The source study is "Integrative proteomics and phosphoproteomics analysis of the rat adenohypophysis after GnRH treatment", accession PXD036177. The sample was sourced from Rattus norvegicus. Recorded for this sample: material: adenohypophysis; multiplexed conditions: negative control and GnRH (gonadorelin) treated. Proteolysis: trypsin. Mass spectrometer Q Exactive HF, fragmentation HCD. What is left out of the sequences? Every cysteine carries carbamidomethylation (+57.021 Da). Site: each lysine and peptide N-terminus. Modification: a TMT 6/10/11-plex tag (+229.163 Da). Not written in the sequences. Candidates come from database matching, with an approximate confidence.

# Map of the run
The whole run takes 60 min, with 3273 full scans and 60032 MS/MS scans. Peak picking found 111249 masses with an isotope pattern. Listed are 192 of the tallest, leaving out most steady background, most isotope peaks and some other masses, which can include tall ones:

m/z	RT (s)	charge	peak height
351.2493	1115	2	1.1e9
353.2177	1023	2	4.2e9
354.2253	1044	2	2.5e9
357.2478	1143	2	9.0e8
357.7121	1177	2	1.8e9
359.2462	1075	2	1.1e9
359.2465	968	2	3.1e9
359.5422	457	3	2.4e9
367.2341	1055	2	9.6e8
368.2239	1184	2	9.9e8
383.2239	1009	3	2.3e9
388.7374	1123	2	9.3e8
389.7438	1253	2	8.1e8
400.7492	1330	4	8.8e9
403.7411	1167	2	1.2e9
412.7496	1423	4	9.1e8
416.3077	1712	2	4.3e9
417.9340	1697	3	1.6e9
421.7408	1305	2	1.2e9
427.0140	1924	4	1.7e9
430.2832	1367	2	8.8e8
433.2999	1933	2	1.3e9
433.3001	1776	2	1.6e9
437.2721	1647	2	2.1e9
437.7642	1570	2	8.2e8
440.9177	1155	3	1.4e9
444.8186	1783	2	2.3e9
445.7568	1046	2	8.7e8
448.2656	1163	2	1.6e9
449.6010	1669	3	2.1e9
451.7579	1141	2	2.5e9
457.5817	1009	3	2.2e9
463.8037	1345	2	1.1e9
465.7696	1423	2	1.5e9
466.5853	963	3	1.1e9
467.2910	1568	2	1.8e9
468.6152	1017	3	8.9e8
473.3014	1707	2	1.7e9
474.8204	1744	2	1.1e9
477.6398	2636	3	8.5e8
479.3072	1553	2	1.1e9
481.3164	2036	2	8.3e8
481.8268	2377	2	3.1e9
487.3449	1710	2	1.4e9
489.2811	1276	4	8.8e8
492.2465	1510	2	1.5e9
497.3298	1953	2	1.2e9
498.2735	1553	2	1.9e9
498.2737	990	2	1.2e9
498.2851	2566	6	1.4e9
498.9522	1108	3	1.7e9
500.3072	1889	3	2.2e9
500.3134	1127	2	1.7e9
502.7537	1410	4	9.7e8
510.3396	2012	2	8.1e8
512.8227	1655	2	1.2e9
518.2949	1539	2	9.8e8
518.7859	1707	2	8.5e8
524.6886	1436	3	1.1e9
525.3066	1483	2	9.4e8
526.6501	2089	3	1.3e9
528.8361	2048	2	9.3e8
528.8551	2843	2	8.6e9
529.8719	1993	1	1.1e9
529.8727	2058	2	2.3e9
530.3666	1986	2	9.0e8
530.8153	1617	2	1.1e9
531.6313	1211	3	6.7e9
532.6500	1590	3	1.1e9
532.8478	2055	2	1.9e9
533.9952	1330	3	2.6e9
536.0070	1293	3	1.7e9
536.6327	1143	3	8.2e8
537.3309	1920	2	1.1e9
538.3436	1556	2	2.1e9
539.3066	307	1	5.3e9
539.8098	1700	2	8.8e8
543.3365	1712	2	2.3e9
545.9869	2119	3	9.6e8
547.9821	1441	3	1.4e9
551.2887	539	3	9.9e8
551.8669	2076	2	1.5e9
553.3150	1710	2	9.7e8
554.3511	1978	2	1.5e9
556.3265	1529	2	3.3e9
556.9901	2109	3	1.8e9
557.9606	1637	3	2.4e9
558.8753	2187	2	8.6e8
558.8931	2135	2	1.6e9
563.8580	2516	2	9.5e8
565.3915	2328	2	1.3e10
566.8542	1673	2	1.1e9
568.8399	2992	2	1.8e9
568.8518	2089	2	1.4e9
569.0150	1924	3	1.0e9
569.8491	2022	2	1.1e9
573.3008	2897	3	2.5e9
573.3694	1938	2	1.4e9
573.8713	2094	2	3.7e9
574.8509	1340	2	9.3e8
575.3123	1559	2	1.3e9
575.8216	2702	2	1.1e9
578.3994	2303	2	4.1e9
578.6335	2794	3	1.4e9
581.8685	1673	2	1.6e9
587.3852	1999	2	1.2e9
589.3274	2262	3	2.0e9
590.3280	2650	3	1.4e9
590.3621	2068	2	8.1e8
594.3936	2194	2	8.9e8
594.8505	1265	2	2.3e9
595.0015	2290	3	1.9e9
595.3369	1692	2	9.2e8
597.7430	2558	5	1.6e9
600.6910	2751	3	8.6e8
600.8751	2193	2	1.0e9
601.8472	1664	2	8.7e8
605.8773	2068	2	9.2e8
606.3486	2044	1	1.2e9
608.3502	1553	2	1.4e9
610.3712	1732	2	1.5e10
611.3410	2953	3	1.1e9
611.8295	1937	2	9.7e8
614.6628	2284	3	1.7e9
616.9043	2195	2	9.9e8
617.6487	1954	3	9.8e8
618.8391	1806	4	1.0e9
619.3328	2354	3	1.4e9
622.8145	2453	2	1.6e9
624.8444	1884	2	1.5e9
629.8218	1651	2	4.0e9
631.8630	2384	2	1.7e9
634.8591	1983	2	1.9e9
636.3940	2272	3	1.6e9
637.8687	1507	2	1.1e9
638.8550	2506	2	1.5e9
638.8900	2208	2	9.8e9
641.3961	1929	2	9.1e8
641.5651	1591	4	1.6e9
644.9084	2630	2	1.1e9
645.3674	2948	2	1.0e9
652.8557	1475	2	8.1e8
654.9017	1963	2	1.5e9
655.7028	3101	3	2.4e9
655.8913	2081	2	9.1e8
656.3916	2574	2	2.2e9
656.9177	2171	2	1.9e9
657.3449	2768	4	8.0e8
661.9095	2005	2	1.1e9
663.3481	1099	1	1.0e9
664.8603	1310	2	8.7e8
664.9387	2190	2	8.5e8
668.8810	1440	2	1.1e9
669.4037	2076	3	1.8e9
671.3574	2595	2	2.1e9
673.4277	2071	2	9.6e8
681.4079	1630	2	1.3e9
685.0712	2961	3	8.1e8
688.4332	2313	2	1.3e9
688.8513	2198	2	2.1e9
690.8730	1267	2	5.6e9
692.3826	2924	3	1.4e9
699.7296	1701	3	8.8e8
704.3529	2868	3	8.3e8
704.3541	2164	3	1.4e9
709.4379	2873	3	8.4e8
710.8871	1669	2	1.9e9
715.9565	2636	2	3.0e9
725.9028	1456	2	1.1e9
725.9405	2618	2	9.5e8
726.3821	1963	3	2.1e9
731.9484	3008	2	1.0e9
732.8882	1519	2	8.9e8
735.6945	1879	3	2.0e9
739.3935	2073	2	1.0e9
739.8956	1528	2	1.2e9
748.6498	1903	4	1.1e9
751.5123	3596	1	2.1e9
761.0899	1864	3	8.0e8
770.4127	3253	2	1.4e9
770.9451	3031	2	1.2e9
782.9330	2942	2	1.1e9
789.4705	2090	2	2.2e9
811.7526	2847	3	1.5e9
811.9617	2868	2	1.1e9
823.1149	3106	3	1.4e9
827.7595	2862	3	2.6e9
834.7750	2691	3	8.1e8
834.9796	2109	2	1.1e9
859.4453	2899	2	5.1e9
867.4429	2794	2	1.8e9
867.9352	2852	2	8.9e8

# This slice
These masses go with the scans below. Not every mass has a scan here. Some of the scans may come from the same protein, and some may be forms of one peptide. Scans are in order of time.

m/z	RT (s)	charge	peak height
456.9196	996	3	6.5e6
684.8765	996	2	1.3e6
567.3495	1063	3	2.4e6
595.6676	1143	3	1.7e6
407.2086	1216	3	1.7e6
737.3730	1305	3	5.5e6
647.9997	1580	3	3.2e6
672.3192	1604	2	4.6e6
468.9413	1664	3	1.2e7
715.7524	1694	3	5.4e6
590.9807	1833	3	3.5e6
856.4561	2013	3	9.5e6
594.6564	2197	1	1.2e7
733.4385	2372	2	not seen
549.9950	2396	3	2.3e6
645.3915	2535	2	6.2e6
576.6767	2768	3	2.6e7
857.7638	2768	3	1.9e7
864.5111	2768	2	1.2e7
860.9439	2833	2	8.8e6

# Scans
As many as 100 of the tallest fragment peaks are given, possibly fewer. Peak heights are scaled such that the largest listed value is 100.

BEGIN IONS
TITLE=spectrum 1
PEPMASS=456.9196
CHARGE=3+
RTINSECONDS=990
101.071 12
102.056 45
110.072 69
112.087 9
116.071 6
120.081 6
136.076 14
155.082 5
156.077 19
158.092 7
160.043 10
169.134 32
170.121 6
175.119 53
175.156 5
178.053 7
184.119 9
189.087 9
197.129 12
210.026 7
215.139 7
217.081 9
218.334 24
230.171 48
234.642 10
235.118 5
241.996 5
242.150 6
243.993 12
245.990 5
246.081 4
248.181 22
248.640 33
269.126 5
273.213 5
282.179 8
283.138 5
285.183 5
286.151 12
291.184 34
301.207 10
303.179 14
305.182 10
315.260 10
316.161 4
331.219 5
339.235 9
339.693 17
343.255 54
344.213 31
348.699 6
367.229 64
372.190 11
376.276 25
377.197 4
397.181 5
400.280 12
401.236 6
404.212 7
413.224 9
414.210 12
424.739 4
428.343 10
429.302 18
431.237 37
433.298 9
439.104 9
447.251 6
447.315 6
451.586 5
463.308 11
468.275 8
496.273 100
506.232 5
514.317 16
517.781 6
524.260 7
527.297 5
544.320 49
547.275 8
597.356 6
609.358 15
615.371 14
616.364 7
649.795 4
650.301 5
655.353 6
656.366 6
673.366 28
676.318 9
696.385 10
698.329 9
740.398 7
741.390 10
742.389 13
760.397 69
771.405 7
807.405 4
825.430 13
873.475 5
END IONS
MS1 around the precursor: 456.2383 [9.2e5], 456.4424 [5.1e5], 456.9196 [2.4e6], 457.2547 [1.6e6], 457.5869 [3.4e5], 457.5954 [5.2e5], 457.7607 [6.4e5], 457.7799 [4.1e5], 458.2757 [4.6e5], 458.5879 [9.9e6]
Possible sequences:
1) HEISELQQR (prob. 0.99)
Marked peaks:
  496.273 b2
  110.072 immonium H
  760.397 y6
  367.229 b1
  175.119 y1
  544.320 y4
  230.171 cleaved tag
  102.056 immonium E
  431.237 y3
  248.640 b2^2
  673.366 y5
  339.693 b4-H2O^2
  609.358 b3
  303.179 y2
  742.389 y6-H2O
  825.430 b5
  101.071 immonium Q
  286.151 y2-NH3
  414.210 y3-NH3
  372.190 y6-NH3^2
  305.182 b3^2
  696.385 b4
  217.081 internal SE
  413.224 b5^2
  112.087 immonium R-NH3
  189.087 internal SE-CO
  339.235 a1
  184.119 b1^2
  468.275 a2
  158.092 y1-NH3
  404.212 b5-H2O^2
  348.699 b4^2
  242.150 internal LQ
  655.353 y5-H2O
  873.475 y7
  527.297 y4-NH3

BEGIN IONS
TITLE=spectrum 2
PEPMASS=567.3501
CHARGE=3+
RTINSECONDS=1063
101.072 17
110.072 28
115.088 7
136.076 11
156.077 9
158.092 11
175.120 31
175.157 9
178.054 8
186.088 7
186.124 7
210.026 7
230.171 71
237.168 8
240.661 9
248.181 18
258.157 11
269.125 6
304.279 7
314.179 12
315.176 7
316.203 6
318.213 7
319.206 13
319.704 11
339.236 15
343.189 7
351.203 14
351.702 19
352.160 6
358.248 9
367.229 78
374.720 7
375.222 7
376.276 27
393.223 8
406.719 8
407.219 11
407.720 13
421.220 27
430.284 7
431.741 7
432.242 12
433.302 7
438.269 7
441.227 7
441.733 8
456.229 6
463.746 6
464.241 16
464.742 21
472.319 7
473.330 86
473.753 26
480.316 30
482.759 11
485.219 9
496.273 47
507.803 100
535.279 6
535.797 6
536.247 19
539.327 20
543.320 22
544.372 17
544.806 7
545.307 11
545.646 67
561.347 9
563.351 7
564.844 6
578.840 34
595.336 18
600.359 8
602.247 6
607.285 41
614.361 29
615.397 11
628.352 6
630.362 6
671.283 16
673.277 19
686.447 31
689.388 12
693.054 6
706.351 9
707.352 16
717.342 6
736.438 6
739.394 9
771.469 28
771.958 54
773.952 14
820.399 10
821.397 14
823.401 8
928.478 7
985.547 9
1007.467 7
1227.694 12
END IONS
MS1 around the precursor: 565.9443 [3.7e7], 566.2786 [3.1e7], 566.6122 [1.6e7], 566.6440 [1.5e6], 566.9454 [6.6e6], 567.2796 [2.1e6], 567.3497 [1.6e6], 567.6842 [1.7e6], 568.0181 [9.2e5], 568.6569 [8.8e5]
Possible sequences:
1) GKAPSDAAAPK (prob. 0.99)
Marked peaks:
  507.803 b6^2
  473.330 y2
  230.171 cleaved tag
  578.840 b8^2
  686.447 y5
  614.361 b9^2
  376.276 y1
  543.320 b7^2
  544.372 y3
  1227.694 b9
  615.397 y4
  561.347 prec-H2O^3
  358.248 b3^2
  985.547 y8
  237.168 y2^2

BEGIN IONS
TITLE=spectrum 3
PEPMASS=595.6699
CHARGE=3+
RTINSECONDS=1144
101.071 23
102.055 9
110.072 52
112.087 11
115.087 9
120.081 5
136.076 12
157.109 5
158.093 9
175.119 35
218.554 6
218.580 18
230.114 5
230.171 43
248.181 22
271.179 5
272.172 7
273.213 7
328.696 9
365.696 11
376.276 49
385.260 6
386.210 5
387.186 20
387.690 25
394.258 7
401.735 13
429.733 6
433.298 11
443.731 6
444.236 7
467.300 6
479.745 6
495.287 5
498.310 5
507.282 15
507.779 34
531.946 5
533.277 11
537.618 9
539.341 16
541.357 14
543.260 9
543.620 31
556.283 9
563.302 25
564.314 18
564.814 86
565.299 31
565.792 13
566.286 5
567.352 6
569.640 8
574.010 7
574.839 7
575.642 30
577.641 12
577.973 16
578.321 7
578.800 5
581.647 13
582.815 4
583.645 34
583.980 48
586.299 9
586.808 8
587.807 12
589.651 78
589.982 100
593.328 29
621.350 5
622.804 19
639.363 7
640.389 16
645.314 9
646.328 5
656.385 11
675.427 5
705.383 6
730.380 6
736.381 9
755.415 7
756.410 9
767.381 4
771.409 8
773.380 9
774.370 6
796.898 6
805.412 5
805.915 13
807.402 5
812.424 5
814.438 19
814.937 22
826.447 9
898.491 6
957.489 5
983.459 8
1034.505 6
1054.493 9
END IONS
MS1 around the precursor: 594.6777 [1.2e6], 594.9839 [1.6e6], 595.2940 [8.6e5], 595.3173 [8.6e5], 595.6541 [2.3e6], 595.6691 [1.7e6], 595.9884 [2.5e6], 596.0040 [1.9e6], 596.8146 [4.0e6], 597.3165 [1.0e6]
Possible sequences: unknown

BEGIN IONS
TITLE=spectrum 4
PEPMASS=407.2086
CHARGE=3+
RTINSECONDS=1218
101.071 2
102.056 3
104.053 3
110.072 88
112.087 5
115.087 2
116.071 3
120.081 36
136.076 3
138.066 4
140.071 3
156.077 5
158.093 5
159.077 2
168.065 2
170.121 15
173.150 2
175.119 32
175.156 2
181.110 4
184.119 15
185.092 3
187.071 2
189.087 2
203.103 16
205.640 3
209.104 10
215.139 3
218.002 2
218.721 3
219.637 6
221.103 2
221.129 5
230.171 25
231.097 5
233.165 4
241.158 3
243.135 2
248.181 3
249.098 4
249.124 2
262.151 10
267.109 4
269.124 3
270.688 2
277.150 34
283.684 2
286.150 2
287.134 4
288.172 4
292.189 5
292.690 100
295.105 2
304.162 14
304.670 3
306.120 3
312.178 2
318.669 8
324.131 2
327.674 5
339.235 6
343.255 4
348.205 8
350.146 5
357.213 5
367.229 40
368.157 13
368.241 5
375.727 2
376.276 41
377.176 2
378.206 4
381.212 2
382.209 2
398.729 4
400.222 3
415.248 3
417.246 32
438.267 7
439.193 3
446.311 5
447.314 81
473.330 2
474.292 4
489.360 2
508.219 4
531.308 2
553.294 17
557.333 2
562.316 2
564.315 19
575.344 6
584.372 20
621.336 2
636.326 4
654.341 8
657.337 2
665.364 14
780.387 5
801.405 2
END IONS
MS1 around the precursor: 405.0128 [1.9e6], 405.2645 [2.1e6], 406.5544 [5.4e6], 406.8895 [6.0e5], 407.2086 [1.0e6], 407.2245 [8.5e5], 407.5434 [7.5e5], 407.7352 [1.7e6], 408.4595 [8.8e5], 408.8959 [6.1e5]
Possible sequences:
1) LMTHMN[Deamidated]SR (prob. 0.60)
2) something else (prob. 0.40)
Marked peaks:
  110.072 immonium H
  175.119 y1
  230.171 cleaved tag
  262.151 y2
  575.344 b3
  158.093 y1-NH3
  112.087 immonium R-NH3
  508.219 y4
  343.255 b1
  474.292 b2
  104.053 immonium M
  377.176 y3
  557.333 b3-H2O

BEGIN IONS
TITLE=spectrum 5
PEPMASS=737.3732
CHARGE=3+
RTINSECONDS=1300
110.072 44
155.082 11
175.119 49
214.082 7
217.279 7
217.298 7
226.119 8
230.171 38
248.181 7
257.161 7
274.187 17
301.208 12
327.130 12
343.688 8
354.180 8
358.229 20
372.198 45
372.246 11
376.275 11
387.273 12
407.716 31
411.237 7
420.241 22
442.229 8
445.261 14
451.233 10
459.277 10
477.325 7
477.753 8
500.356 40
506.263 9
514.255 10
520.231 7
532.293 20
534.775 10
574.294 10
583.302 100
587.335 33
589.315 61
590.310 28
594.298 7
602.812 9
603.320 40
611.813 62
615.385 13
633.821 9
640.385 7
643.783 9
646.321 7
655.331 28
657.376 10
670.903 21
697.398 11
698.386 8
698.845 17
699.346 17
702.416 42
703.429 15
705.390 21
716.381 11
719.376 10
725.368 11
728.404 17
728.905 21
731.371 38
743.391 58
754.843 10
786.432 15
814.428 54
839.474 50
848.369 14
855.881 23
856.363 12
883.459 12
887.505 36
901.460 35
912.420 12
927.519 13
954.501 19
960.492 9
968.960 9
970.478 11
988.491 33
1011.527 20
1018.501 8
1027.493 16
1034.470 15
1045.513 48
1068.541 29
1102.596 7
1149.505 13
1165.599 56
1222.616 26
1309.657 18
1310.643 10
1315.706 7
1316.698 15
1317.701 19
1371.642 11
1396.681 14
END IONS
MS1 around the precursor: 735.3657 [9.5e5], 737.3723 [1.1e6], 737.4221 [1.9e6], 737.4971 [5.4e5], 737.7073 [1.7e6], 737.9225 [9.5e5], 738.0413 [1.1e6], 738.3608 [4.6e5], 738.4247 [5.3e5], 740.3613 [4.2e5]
Possible sequences:
1) QSSGPGASSGPGGDHSDLIVR (prob. 0.99)
Marked peaks:
  583.302 y11^2
  611.813 y12^2
  589.315 b4
  743.391 b6
  1165.599 y11
  814.428 b7
  839.474 y7
  175.119 y1
  1045.513 b10
  110.072 immonium H
  702.416 y6
  500.356 y4
  731.371 prec-H2O^3
  230.171 cleaved tag
  901.460 b8
  988.491 b9
  1068.541 y10
  655.331 y13^2
  1222.616 y12
  855.881 b17^2
  420.241 y7^2
  358.229 b1
  1011.527 y9
  532.293 b3
  954.501 y8
  1309.657 y13
  274.187 y2
  699.346 y14^2 isotope
  698.845 y14^2
  1027.493 b10-H2O
  786.432 a7
  1396.681 y14
  445.261 b2
  615.385 y5
  327.130 internal PGGD
  912.420 b18^2
  387.273 y3
  970.478 b9-H2O
  155.082 internal GP
  1371.642 b14
  574.294 y11-H2O^2
  534.775 y10^2
  602.812 y12-H2O^2
  506.263 y9^2
  960.492 a9
  968.960 b19^2
  226.119 internal PGA
  1018.501 b20^2
  477.753 y8^2
  411.237 y7-H2O^2
  257.161 y2-NH3
  646.321 y13-H2O^2

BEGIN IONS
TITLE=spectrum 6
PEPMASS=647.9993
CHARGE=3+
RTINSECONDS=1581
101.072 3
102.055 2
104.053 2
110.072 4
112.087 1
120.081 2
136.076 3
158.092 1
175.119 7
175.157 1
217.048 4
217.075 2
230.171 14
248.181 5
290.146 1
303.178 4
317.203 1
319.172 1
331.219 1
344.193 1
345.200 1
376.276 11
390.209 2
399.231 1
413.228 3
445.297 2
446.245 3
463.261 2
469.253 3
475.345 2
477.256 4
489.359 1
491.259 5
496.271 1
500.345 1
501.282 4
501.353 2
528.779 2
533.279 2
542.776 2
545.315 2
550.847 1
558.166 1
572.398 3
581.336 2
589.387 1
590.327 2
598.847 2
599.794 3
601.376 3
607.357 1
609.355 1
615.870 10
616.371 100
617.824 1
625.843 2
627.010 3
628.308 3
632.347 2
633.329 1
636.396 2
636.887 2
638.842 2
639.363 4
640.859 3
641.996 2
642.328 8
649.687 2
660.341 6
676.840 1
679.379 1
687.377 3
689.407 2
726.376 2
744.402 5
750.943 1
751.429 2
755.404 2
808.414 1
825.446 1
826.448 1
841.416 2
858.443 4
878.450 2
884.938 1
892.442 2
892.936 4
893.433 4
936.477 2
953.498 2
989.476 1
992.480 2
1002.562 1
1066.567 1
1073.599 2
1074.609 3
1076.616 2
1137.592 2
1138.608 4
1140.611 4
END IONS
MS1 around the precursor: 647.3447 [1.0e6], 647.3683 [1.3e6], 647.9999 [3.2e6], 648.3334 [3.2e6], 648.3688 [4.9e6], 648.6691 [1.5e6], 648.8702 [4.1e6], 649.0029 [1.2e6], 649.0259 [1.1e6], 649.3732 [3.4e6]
Possible sequences:
1) RFYEQMNGPVTAGSR (prob. 0.99)
Marked peaks:
  230.171 cleaved tag
  642.328 prec-NH3^3
  175.119 y1
  744.402 y8
  491.259 y5
  858.443 y9
  477.256 b5^2
  687.377 y7
  628.308 b8^2
  413.228 b4^2
  599.794 b7^2
  136.076 immonium Y
  101.072 immonium Q
  641.996 prec-H2O^3
  590.327 y6
  726.376 b10^2
  542.776 b6^2
  104.053 immonium M
  953.498 b5
  120.081 immonium F
  841.416 y9-NH3
  390.209 y4
  936.477 b5-NH3
  102.055 immonium E
  158.092 y1-NH3
  989.476 y10
  826.448 b4 isotope
  825.446 b4
  112.087 immonium R-NH3
  808.414 b4-NH3
  344.193 y7^2
  319.172 y3
  679.379 b3-NH3
  676.840 b9^2

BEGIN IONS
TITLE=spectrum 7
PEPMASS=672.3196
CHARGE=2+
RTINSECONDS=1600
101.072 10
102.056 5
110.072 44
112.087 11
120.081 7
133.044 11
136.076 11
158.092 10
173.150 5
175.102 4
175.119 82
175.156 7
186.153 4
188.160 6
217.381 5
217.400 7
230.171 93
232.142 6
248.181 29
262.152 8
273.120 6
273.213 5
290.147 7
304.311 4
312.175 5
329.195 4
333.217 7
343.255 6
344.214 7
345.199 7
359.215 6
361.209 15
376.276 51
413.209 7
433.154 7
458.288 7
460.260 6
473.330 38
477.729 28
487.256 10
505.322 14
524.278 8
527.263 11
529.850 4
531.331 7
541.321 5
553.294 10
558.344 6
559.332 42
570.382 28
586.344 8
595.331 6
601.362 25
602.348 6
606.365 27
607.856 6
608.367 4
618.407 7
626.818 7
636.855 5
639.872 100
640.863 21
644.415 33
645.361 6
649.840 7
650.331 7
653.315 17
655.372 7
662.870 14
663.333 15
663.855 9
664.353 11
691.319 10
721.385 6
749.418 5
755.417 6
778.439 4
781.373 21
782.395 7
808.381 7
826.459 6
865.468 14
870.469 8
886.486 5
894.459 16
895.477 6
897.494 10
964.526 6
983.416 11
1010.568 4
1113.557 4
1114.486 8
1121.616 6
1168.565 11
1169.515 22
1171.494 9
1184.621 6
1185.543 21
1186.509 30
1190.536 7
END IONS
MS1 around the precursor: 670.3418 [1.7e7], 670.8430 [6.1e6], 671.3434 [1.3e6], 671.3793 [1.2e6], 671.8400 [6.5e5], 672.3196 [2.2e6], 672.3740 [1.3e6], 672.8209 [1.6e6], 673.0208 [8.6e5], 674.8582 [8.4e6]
Possible sequences:
1) MYEQLCDR (prob. 0.99)
Marked peaks:
  230.171 cleaved tag
  175.119 y1
  1169.515 b7
  781.373 b4
  653.315 b3
  894.459 b5
  361.209 b1
  136.076 immonium Y
  112.087 immonium R-NH3
  983.416 y7
  133.044 immonium C(cam)
  691.319 y5
  101.072 immonium Q
  158.092 y1-NH3
  524.278 b2
  433.154 y3-NH3
  290.147 y2
  333.217 a1
  273.120 y2-NH3
  102.056 immonium E

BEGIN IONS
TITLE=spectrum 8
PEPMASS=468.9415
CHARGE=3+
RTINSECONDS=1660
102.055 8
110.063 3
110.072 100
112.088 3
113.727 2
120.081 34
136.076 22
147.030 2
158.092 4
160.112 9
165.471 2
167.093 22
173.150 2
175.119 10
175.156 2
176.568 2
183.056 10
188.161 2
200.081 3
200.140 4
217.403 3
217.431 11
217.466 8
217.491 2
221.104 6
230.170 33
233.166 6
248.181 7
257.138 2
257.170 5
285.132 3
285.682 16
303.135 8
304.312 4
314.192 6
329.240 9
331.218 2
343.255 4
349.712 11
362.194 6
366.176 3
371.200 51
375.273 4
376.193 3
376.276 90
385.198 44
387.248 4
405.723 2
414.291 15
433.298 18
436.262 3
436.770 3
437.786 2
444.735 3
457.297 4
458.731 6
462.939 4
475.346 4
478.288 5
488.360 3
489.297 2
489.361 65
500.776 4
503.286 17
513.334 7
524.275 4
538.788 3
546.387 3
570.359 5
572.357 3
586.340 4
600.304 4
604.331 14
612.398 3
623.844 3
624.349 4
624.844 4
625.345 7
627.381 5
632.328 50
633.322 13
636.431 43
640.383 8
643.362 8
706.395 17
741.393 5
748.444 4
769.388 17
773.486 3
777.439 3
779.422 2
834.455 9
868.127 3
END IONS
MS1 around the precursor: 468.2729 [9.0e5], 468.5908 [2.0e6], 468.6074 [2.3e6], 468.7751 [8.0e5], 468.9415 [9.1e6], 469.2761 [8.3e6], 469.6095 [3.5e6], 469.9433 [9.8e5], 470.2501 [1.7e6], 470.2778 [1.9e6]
Possible sequences:
1) CLQ[Deamidated]HFLK (prob. 0.95)
Marked peaks:
  110.072 immonium H
  376.276 y1
  489.361 y2
  632.328 b3
  385.198 b4^2
  636.431 y3
  120.081 immonium F
  230.170 cleaved tag
  769.388 b4
  503.286 b2
  604.331 a3
  458.731 b5^2
  741.393 a4
  387.248 y4^2
  462.939 prec-H2O^3
  376.193 b4-H2O^2
  773.486 y4

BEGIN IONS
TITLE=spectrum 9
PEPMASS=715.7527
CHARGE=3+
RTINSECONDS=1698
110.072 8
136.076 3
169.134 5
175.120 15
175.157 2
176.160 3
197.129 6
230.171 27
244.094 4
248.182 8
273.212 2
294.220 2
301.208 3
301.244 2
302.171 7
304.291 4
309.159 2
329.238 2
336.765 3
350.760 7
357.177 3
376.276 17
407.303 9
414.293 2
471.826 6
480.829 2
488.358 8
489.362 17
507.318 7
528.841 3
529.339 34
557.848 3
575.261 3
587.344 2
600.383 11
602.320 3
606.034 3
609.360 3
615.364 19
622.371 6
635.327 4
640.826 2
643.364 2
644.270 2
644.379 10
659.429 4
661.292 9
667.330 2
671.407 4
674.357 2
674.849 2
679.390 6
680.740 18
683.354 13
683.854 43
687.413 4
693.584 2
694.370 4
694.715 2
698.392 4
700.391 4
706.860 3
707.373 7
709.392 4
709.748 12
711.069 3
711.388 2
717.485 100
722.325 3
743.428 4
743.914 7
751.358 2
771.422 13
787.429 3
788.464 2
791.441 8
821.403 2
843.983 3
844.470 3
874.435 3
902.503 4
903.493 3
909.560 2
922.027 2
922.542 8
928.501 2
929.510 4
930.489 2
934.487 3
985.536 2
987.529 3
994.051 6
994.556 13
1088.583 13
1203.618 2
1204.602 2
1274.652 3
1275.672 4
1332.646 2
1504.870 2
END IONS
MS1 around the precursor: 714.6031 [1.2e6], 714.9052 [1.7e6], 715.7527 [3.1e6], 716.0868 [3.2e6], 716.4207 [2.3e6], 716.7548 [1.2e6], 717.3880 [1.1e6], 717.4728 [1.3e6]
Possible sequences:
1) KIIEN[Deamidated]GENEKPVS (prob. 0.99)
Marked peaks:
  529.339 b5^2
  230.171 cleaved tag
  1088.583 y8
  709.748 prec-H2O^3
  407.303 b3^2
  922.542 b10^2
  743.914 b9^2
  302.171 y3
  350.760 b2^2
  679.390 b8^2
  622.371 b7^2
  471.826 b4^2
  659.429 y4
  902.503 y6
  557.848 b6^2
  1203.618 y9
  294.220 b1^2
  788.464 y5
  1332.646 y10

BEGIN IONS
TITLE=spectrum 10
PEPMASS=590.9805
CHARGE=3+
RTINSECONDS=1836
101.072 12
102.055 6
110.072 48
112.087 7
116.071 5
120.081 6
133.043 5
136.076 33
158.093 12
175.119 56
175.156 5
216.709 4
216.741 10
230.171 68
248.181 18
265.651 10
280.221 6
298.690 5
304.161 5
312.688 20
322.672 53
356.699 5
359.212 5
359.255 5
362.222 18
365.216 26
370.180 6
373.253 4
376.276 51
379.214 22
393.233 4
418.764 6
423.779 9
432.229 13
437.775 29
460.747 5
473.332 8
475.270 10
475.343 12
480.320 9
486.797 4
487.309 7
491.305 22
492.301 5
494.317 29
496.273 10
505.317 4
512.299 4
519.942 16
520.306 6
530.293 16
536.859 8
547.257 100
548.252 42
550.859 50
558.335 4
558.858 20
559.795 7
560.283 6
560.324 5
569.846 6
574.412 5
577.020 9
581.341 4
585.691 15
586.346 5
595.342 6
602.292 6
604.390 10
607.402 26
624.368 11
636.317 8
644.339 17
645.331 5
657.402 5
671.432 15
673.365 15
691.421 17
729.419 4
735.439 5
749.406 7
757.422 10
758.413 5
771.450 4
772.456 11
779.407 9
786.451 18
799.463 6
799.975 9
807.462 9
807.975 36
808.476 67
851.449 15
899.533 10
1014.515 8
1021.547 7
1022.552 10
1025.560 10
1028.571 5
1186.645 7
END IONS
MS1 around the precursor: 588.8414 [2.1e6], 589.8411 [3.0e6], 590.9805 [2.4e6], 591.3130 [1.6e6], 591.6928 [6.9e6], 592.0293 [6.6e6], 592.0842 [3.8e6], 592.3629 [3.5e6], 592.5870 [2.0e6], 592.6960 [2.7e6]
Possible sequences:
1) YHNIYCSLDK (prob. 0.99)
Marked peaks:
  230.171 cleaved tag
  322.672 b3^2
  376.276 y1
  110.072 immonium H
  136.076 immonium Y
  379.214 b4^2
  491.305 y2
  691.421 y4
  644.339 b3
  530.293 b2
  851.449 y5
  757.422 b4
  265.651 b2^2
  604.390 y3
  1014.515 y6
  133.043 immonium C(cam)
  460.747 b5^2
  393.233 b1
Likely also present: KGTELLLQQER [z=3] - y1 175.119, y2 304.161, y4 560.283, y5 673.365, y6 786.451, y7 899.533, y8 1028.571, y10 1186.645

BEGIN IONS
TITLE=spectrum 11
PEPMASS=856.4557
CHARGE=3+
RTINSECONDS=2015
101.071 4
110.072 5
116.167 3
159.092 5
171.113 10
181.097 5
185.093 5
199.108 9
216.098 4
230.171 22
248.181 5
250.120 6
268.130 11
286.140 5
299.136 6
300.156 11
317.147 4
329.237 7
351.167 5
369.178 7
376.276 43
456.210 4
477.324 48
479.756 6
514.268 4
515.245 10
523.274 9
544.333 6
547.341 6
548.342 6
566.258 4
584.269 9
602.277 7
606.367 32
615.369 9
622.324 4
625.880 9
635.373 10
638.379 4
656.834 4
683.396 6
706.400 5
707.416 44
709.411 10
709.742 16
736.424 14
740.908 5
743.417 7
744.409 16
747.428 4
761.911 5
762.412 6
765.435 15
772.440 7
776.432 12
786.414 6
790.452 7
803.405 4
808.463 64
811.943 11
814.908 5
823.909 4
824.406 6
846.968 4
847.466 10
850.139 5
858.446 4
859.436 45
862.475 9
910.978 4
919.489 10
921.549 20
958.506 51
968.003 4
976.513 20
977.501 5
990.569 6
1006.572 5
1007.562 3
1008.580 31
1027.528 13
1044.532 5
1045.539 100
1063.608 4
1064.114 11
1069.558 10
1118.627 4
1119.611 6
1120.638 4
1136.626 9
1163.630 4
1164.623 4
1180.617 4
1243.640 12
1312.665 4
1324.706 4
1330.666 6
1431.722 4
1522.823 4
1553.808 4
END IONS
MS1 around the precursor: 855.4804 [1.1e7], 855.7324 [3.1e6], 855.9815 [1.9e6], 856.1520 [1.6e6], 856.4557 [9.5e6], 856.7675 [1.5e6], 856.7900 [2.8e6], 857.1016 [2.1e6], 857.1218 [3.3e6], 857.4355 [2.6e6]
Possible sequences:
1) VNTAEDVSPTSTQSLTTETK (prob. 0.99)
Marked peaks:
  1045.539 b8
  808.463 y5
  958.506 b7
  477.324 y2
  859.436 b6
  707.416 y4
  376.276 y1
  606.367 y3
  1008.580 y7
  230.171 cleaved tag
  921.549 y6
  744.409 b5
  1027.528 b8-H2O
  1243.640 b10
  268.130 internal SPT-H2O
  515.245 internal PTSTQ
  171.113 internal PT-CO
  615.369 b4
  199.108 internal PT
  1136.626 y8
  329.237 b1
  602.277 internal PTSTQS
  790.452 y5-H2O
  990.569 y7-H2O
  1330.666 b11
  762.412 y12^2 isotope
  1119.611 y8-NH3
  299.136 internal STQ-H2O
  544.333 b3
  286.140 internal SPT
  185.093 internal SP
  181.097 internal PT-H2O
  761.911 y12^2
  968.003 y16-H2O^2
  1312.665 b11-H2O
  1522.823 y12
  101.071 immonium Q
  216.098 internal NT
  1324.706 y10
  1118.627 y8-H2O
  1431.722 b12
  317.147 internal STQ

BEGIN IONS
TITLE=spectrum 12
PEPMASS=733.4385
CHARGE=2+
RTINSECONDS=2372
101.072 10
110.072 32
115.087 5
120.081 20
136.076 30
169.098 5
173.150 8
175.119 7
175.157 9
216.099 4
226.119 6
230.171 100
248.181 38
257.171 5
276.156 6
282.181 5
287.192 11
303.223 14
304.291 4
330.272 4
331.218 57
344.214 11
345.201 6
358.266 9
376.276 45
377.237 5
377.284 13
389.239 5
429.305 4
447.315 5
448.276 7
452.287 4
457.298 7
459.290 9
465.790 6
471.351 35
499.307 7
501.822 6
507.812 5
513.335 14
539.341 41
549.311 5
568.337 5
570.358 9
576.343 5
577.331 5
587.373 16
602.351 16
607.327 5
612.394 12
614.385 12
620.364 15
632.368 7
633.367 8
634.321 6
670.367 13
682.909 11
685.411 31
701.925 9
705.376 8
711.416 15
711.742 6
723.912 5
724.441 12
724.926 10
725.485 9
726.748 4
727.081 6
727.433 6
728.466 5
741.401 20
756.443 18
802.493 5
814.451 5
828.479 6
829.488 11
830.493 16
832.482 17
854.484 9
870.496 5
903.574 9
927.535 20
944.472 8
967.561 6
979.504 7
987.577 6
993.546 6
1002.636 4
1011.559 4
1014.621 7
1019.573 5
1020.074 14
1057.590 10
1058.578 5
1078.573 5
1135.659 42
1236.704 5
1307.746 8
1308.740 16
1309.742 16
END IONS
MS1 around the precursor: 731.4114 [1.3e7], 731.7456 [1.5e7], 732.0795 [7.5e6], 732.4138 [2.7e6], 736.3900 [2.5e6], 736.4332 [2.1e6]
Possible sequences:
1) TPALISDYK (prob. 0.99)
Marked peaks:
  230.171 cleaved tag
  331.218 b1
  376.276 y1
  1135.659 y8
  539.341 y2
  136.076 immonium Y
  927.535 b7
  741.401 y4
  303.223 a1
  612.394 b4
  724.441 prec-H2O^2
  724.926 prec-NH3^2
  358.266 y1-H2O
  854.484 y5
  725.485 b5
  499.307 b3
  967.561 y6
  568.337 y8^2
  282.181 internal PAL

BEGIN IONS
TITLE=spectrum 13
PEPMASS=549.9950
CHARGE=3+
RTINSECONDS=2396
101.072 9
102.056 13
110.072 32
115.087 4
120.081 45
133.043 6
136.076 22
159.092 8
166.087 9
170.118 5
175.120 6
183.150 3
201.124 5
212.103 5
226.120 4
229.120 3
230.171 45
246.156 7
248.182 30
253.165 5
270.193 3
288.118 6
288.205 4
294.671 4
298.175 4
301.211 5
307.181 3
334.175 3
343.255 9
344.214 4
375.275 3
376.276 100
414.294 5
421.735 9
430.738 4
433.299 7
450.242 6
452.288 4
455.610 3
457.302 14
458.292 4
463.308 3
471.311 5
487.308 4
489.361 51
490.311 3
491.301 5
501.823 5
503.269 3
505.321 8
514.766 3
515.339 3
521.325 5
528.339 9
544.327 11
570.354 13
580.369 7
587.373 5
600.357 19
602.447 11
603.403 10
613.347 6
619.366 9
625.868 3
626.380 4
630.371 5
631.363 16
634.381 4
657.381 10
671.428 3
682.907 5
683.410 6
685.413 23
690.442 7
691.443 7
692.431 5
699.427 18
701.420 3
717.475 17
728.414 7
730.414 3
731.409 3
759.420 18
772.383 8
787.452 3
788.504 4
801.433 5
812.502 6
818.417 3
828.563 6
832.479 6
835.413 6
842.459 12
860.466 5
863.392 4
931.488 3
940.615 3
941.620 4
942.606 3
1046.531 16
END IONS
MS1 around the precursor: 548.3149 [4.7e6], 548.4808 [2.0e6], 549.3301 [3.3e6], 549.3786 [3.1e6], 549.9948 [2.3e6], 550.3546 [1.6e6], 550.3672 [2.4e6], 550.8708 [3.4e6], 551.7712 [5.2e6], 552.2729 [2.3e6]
Possible sequences:
1) LNSSQTADLLK (prob. 0.99)
Marked peaks:
  376.276 y1
  489.361 y2
  230.171 cleaved tag
  759.420 b5
  717.475 y4
  1046.531 b8
  631.363 b4
  457.302 b2
  842.459 b6-H2O
  602.447 y3
  544.327 b3
  343.255 b1
  101.072 immonium Q
  288.118 internal TAD
  613.347 b4-H2O
  832.479 a6
  860.466 b6
  788.504 y5
  931.488 b7

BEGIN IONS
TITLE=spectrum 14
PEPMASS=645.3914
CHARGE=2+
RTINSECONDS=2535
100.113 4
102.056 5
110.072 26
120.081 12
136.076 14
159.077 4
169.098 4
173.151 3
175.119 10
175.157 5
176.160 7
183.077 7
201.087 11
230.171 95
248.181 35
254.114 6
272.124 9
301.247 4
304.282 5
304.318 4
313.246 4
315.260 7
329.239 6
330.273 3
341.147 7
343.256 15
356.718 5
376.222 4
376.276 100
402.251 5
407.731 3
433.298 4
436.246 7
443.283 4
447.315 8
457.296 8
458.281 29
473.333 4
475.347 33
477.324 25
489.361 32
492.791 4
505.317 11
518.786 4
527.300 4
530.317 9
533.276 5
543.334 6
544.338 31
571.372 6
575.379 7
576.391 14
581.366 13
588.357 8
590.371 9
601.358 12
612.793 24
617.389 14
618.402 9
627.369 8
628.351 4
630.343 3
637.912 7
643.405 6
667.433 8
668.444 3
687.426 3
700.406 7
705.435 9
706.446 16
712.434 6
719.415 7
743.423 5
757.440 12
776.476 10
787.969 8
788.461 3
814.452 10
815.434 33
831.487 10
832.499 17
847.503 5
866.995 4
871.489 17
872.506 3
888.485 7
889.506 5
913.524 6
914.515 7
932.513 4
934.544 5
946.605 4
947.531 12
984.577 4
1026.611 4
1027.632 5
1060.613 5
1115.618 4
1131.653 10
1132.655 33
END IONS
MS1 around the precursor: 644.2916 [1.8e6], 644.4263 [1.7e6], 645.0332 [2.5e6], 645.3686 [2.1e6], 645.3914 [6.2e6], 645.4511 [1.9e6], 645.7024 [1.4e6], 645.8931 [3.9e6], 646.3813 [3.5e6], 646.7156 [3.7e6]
Possible sequences:
1) LDLEDVK (prob. 0.99)
Marked peaks:
  376.276 y1
  230.171 cleaved tag
  815.434 b5
  475.347 y2
  458.281 b2
  832.499 y5
  343.256 b1
  947.531 y6
  590.371 y3
  700.406 b4
  914.515 b6
  719.415 y4
  315.260 a1
  571.372 b3
  102.056 immonium E
Likely also present: VDEAVAVLQAHQAK [z=3] - y2 447.315, y4 712.434, b6 814.452, b7 913.524, b8 1026.611

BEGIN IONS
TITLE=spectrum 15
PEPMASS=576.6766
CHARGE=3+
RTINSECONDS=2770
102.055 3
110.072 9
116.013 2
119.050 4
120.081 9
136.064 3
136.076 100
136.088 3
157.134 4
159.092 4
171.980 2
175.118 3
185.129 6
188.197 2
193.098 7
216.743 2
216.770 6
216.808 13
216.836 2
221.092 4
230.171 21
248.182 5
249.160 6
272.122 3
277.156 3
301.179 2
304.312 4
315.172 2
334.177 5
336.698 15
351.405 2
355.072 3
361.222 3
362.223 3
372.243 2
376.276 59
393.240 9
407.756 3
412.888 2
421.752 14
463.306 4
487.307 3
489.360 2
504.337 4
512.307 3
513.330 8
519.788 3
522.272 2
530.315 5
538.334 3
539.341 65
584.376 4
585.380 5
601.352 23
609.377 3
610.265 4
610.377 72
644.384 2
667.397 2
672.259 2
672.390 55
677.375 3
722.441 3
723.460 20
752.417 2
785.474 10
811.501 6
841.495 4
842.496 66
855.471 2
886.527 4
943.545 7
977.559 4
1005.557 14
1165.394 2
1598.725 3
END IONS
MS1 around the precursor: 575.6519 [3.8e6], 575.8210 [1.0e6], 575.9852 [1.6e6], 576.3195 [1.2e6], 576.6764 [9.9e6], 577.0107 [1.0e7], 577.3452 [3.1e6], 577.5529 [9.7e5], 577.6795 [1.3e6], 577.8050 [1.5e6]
Possible sequences:
1) AAGTAALGYLAYK (prob. 0.99)
Marked peaks:
  136.076 immonium Y
  610.377 y3
  842.496 b8
  539.341 y2
  376.276 y1
  672.390 b6
  601.352 b5
  230.171 cleaved tag
  723.460 y4
  1005.557 b9
  785.474 b7
  943.545 y6
  193.098 internal GY-CO
  185.129 internal AL
  249.160 internal YL-CO
  334.177 internal LGY
  530.315 b4
  977.559 a9
  157.134 internal AL-CO
  221.092 internal GY
  886.527 y5
  512.307 b4-H2O
  277.156 internal YL
  372.243 b2

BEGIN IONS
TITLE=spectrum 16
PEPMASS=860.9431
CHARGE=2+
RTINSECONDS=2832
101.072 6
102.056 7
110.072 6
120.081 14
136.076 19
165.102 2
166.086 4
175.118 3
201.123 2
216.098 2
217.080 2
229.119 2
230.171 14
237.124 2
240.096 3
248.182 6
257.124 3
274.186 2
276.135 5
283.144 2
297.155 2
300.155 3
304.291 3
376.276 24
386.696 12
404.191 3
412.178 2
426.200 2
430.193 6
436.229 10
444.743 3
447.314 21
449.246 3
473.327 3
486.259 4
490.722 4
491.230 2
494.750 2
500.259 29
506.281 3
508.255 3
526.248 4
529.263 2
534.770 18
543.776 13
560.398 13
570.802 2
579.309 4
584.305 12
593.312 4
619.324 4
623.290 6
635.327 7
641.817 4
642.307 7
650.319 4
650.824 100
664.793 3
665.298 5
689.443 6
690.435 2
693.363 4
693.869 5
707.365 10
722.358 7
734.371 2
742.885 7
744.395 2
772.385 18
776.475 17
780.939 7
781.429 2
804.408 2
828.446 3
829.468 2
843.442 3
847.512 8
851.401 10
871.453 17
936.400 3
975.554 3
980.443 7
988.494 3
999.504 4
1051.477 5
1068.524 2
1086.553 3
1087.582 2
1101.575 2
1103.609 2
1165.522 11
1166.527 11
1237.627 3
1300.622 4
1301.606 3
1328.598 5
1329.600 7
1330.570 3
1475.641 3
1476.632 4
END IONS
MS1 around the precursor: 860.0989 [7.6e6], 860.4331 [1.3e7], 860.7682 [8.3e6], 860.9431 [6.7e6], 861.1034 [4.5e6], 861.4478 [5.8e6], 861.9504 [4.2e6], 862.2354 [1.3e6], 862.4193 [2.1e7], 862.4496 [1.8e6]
Possible sequences:
1) FEEHVQSVDIAAF (prob. 0.99)
Marked peaks:
  650.824 b9^2
  500.259 b6^2
  534.770 b7-H2O^2
  772.385 b4
  871.453 b5
  120.081 immonium F
  230.171 cleaved tag
  543.776 b7^2
  584.305 b8-H2O^2
  707.365 b10^2
  742.885 b11^2
  635.327 b3
  642.307 b9-NH3^2
  102.056 immonium E
  430.193 internal QSVD
  101.072 immonium Q
  110.072 immonium H
  641.817 b9-H2O^2
  593.312 b8^2
  999.504 b6
  166.086 y1
  300.155 internal DIA
  1086.553 b7
  506.281 b2
  1068.524 b7-H2O
  229.119 internal DI
  237.124 y2
  201.123 internal DI-CO
  216.098 internal QS
  734.371 b11-NH3^2

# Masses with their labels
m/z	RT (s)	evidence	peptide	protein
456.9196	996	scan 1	HEISELQQR	Tmf1
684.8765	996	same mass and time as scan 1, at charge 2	HEISELQQR	Tmf1
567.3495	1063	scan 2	GKAPSDAAAPK	Top2b
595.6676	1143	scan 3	unassigned	-
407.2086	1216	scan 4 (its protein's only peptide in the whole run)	LMTHMN[Deamidated]SR (uncertain)	Hsdl2, if the peptide is right (rests on one peptide)
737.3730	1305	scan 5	QSSGPGASSGPGGDHSDLIVR	a variant or close relative of Eef1d
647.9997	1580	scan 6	RFYEQMNGPVTAGSR	Eef1d
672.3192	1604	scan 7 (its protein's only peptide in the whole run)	MYEQLCDR	Cmip (rests on one peptide)
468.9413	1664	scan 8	CLQ[Deamidated]HFLK	Oxsm
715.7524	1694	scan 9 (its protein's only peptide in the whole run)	KIIEN[Deamidated]GENEKPVS	Rexo2 (rests on one peptide)
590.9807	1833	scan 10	YHNIYCSLDK	Rtl1
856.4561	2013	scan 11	VNTAEDVSPTSTQSLTTETK	Tmf1
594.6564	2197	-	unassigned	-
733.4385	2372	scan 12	TPALISDYK	Top2b
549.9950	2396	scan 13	LNSSQTADLLK	Tmf1
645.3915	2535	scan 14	LDLEDVK	Tmf1
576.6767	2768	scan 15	AAGTAALGYLAYK	Cisd1
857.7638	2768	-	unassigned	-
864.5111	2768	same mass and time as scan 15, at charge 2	AAGTAALGYLAYK	Cisd1
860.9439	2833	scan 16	FEEHVQSVDIAAF	Eef1d

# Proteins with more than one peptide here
- Scans 1, 11, 13 and 14: 4 peptides of RCG56136, isoform CRA_a (Tmf1, A6IBF4). These scans cover residues 201-220, 539-549, 741-749 and 1071-1077 of its 1093 residues.
- Scans 2 and 12: 2 peptides of DNA topoisomerase 2 (Top2b, A0A8I5Y7L4). These scans cover residues 959-967 and 1484-1494 of its 1614 residues.
- Scans 5, 6 and 16: 3 peptides of Elongation factor 1-delta (Eef1d, Q68FR9) or of its close relatives.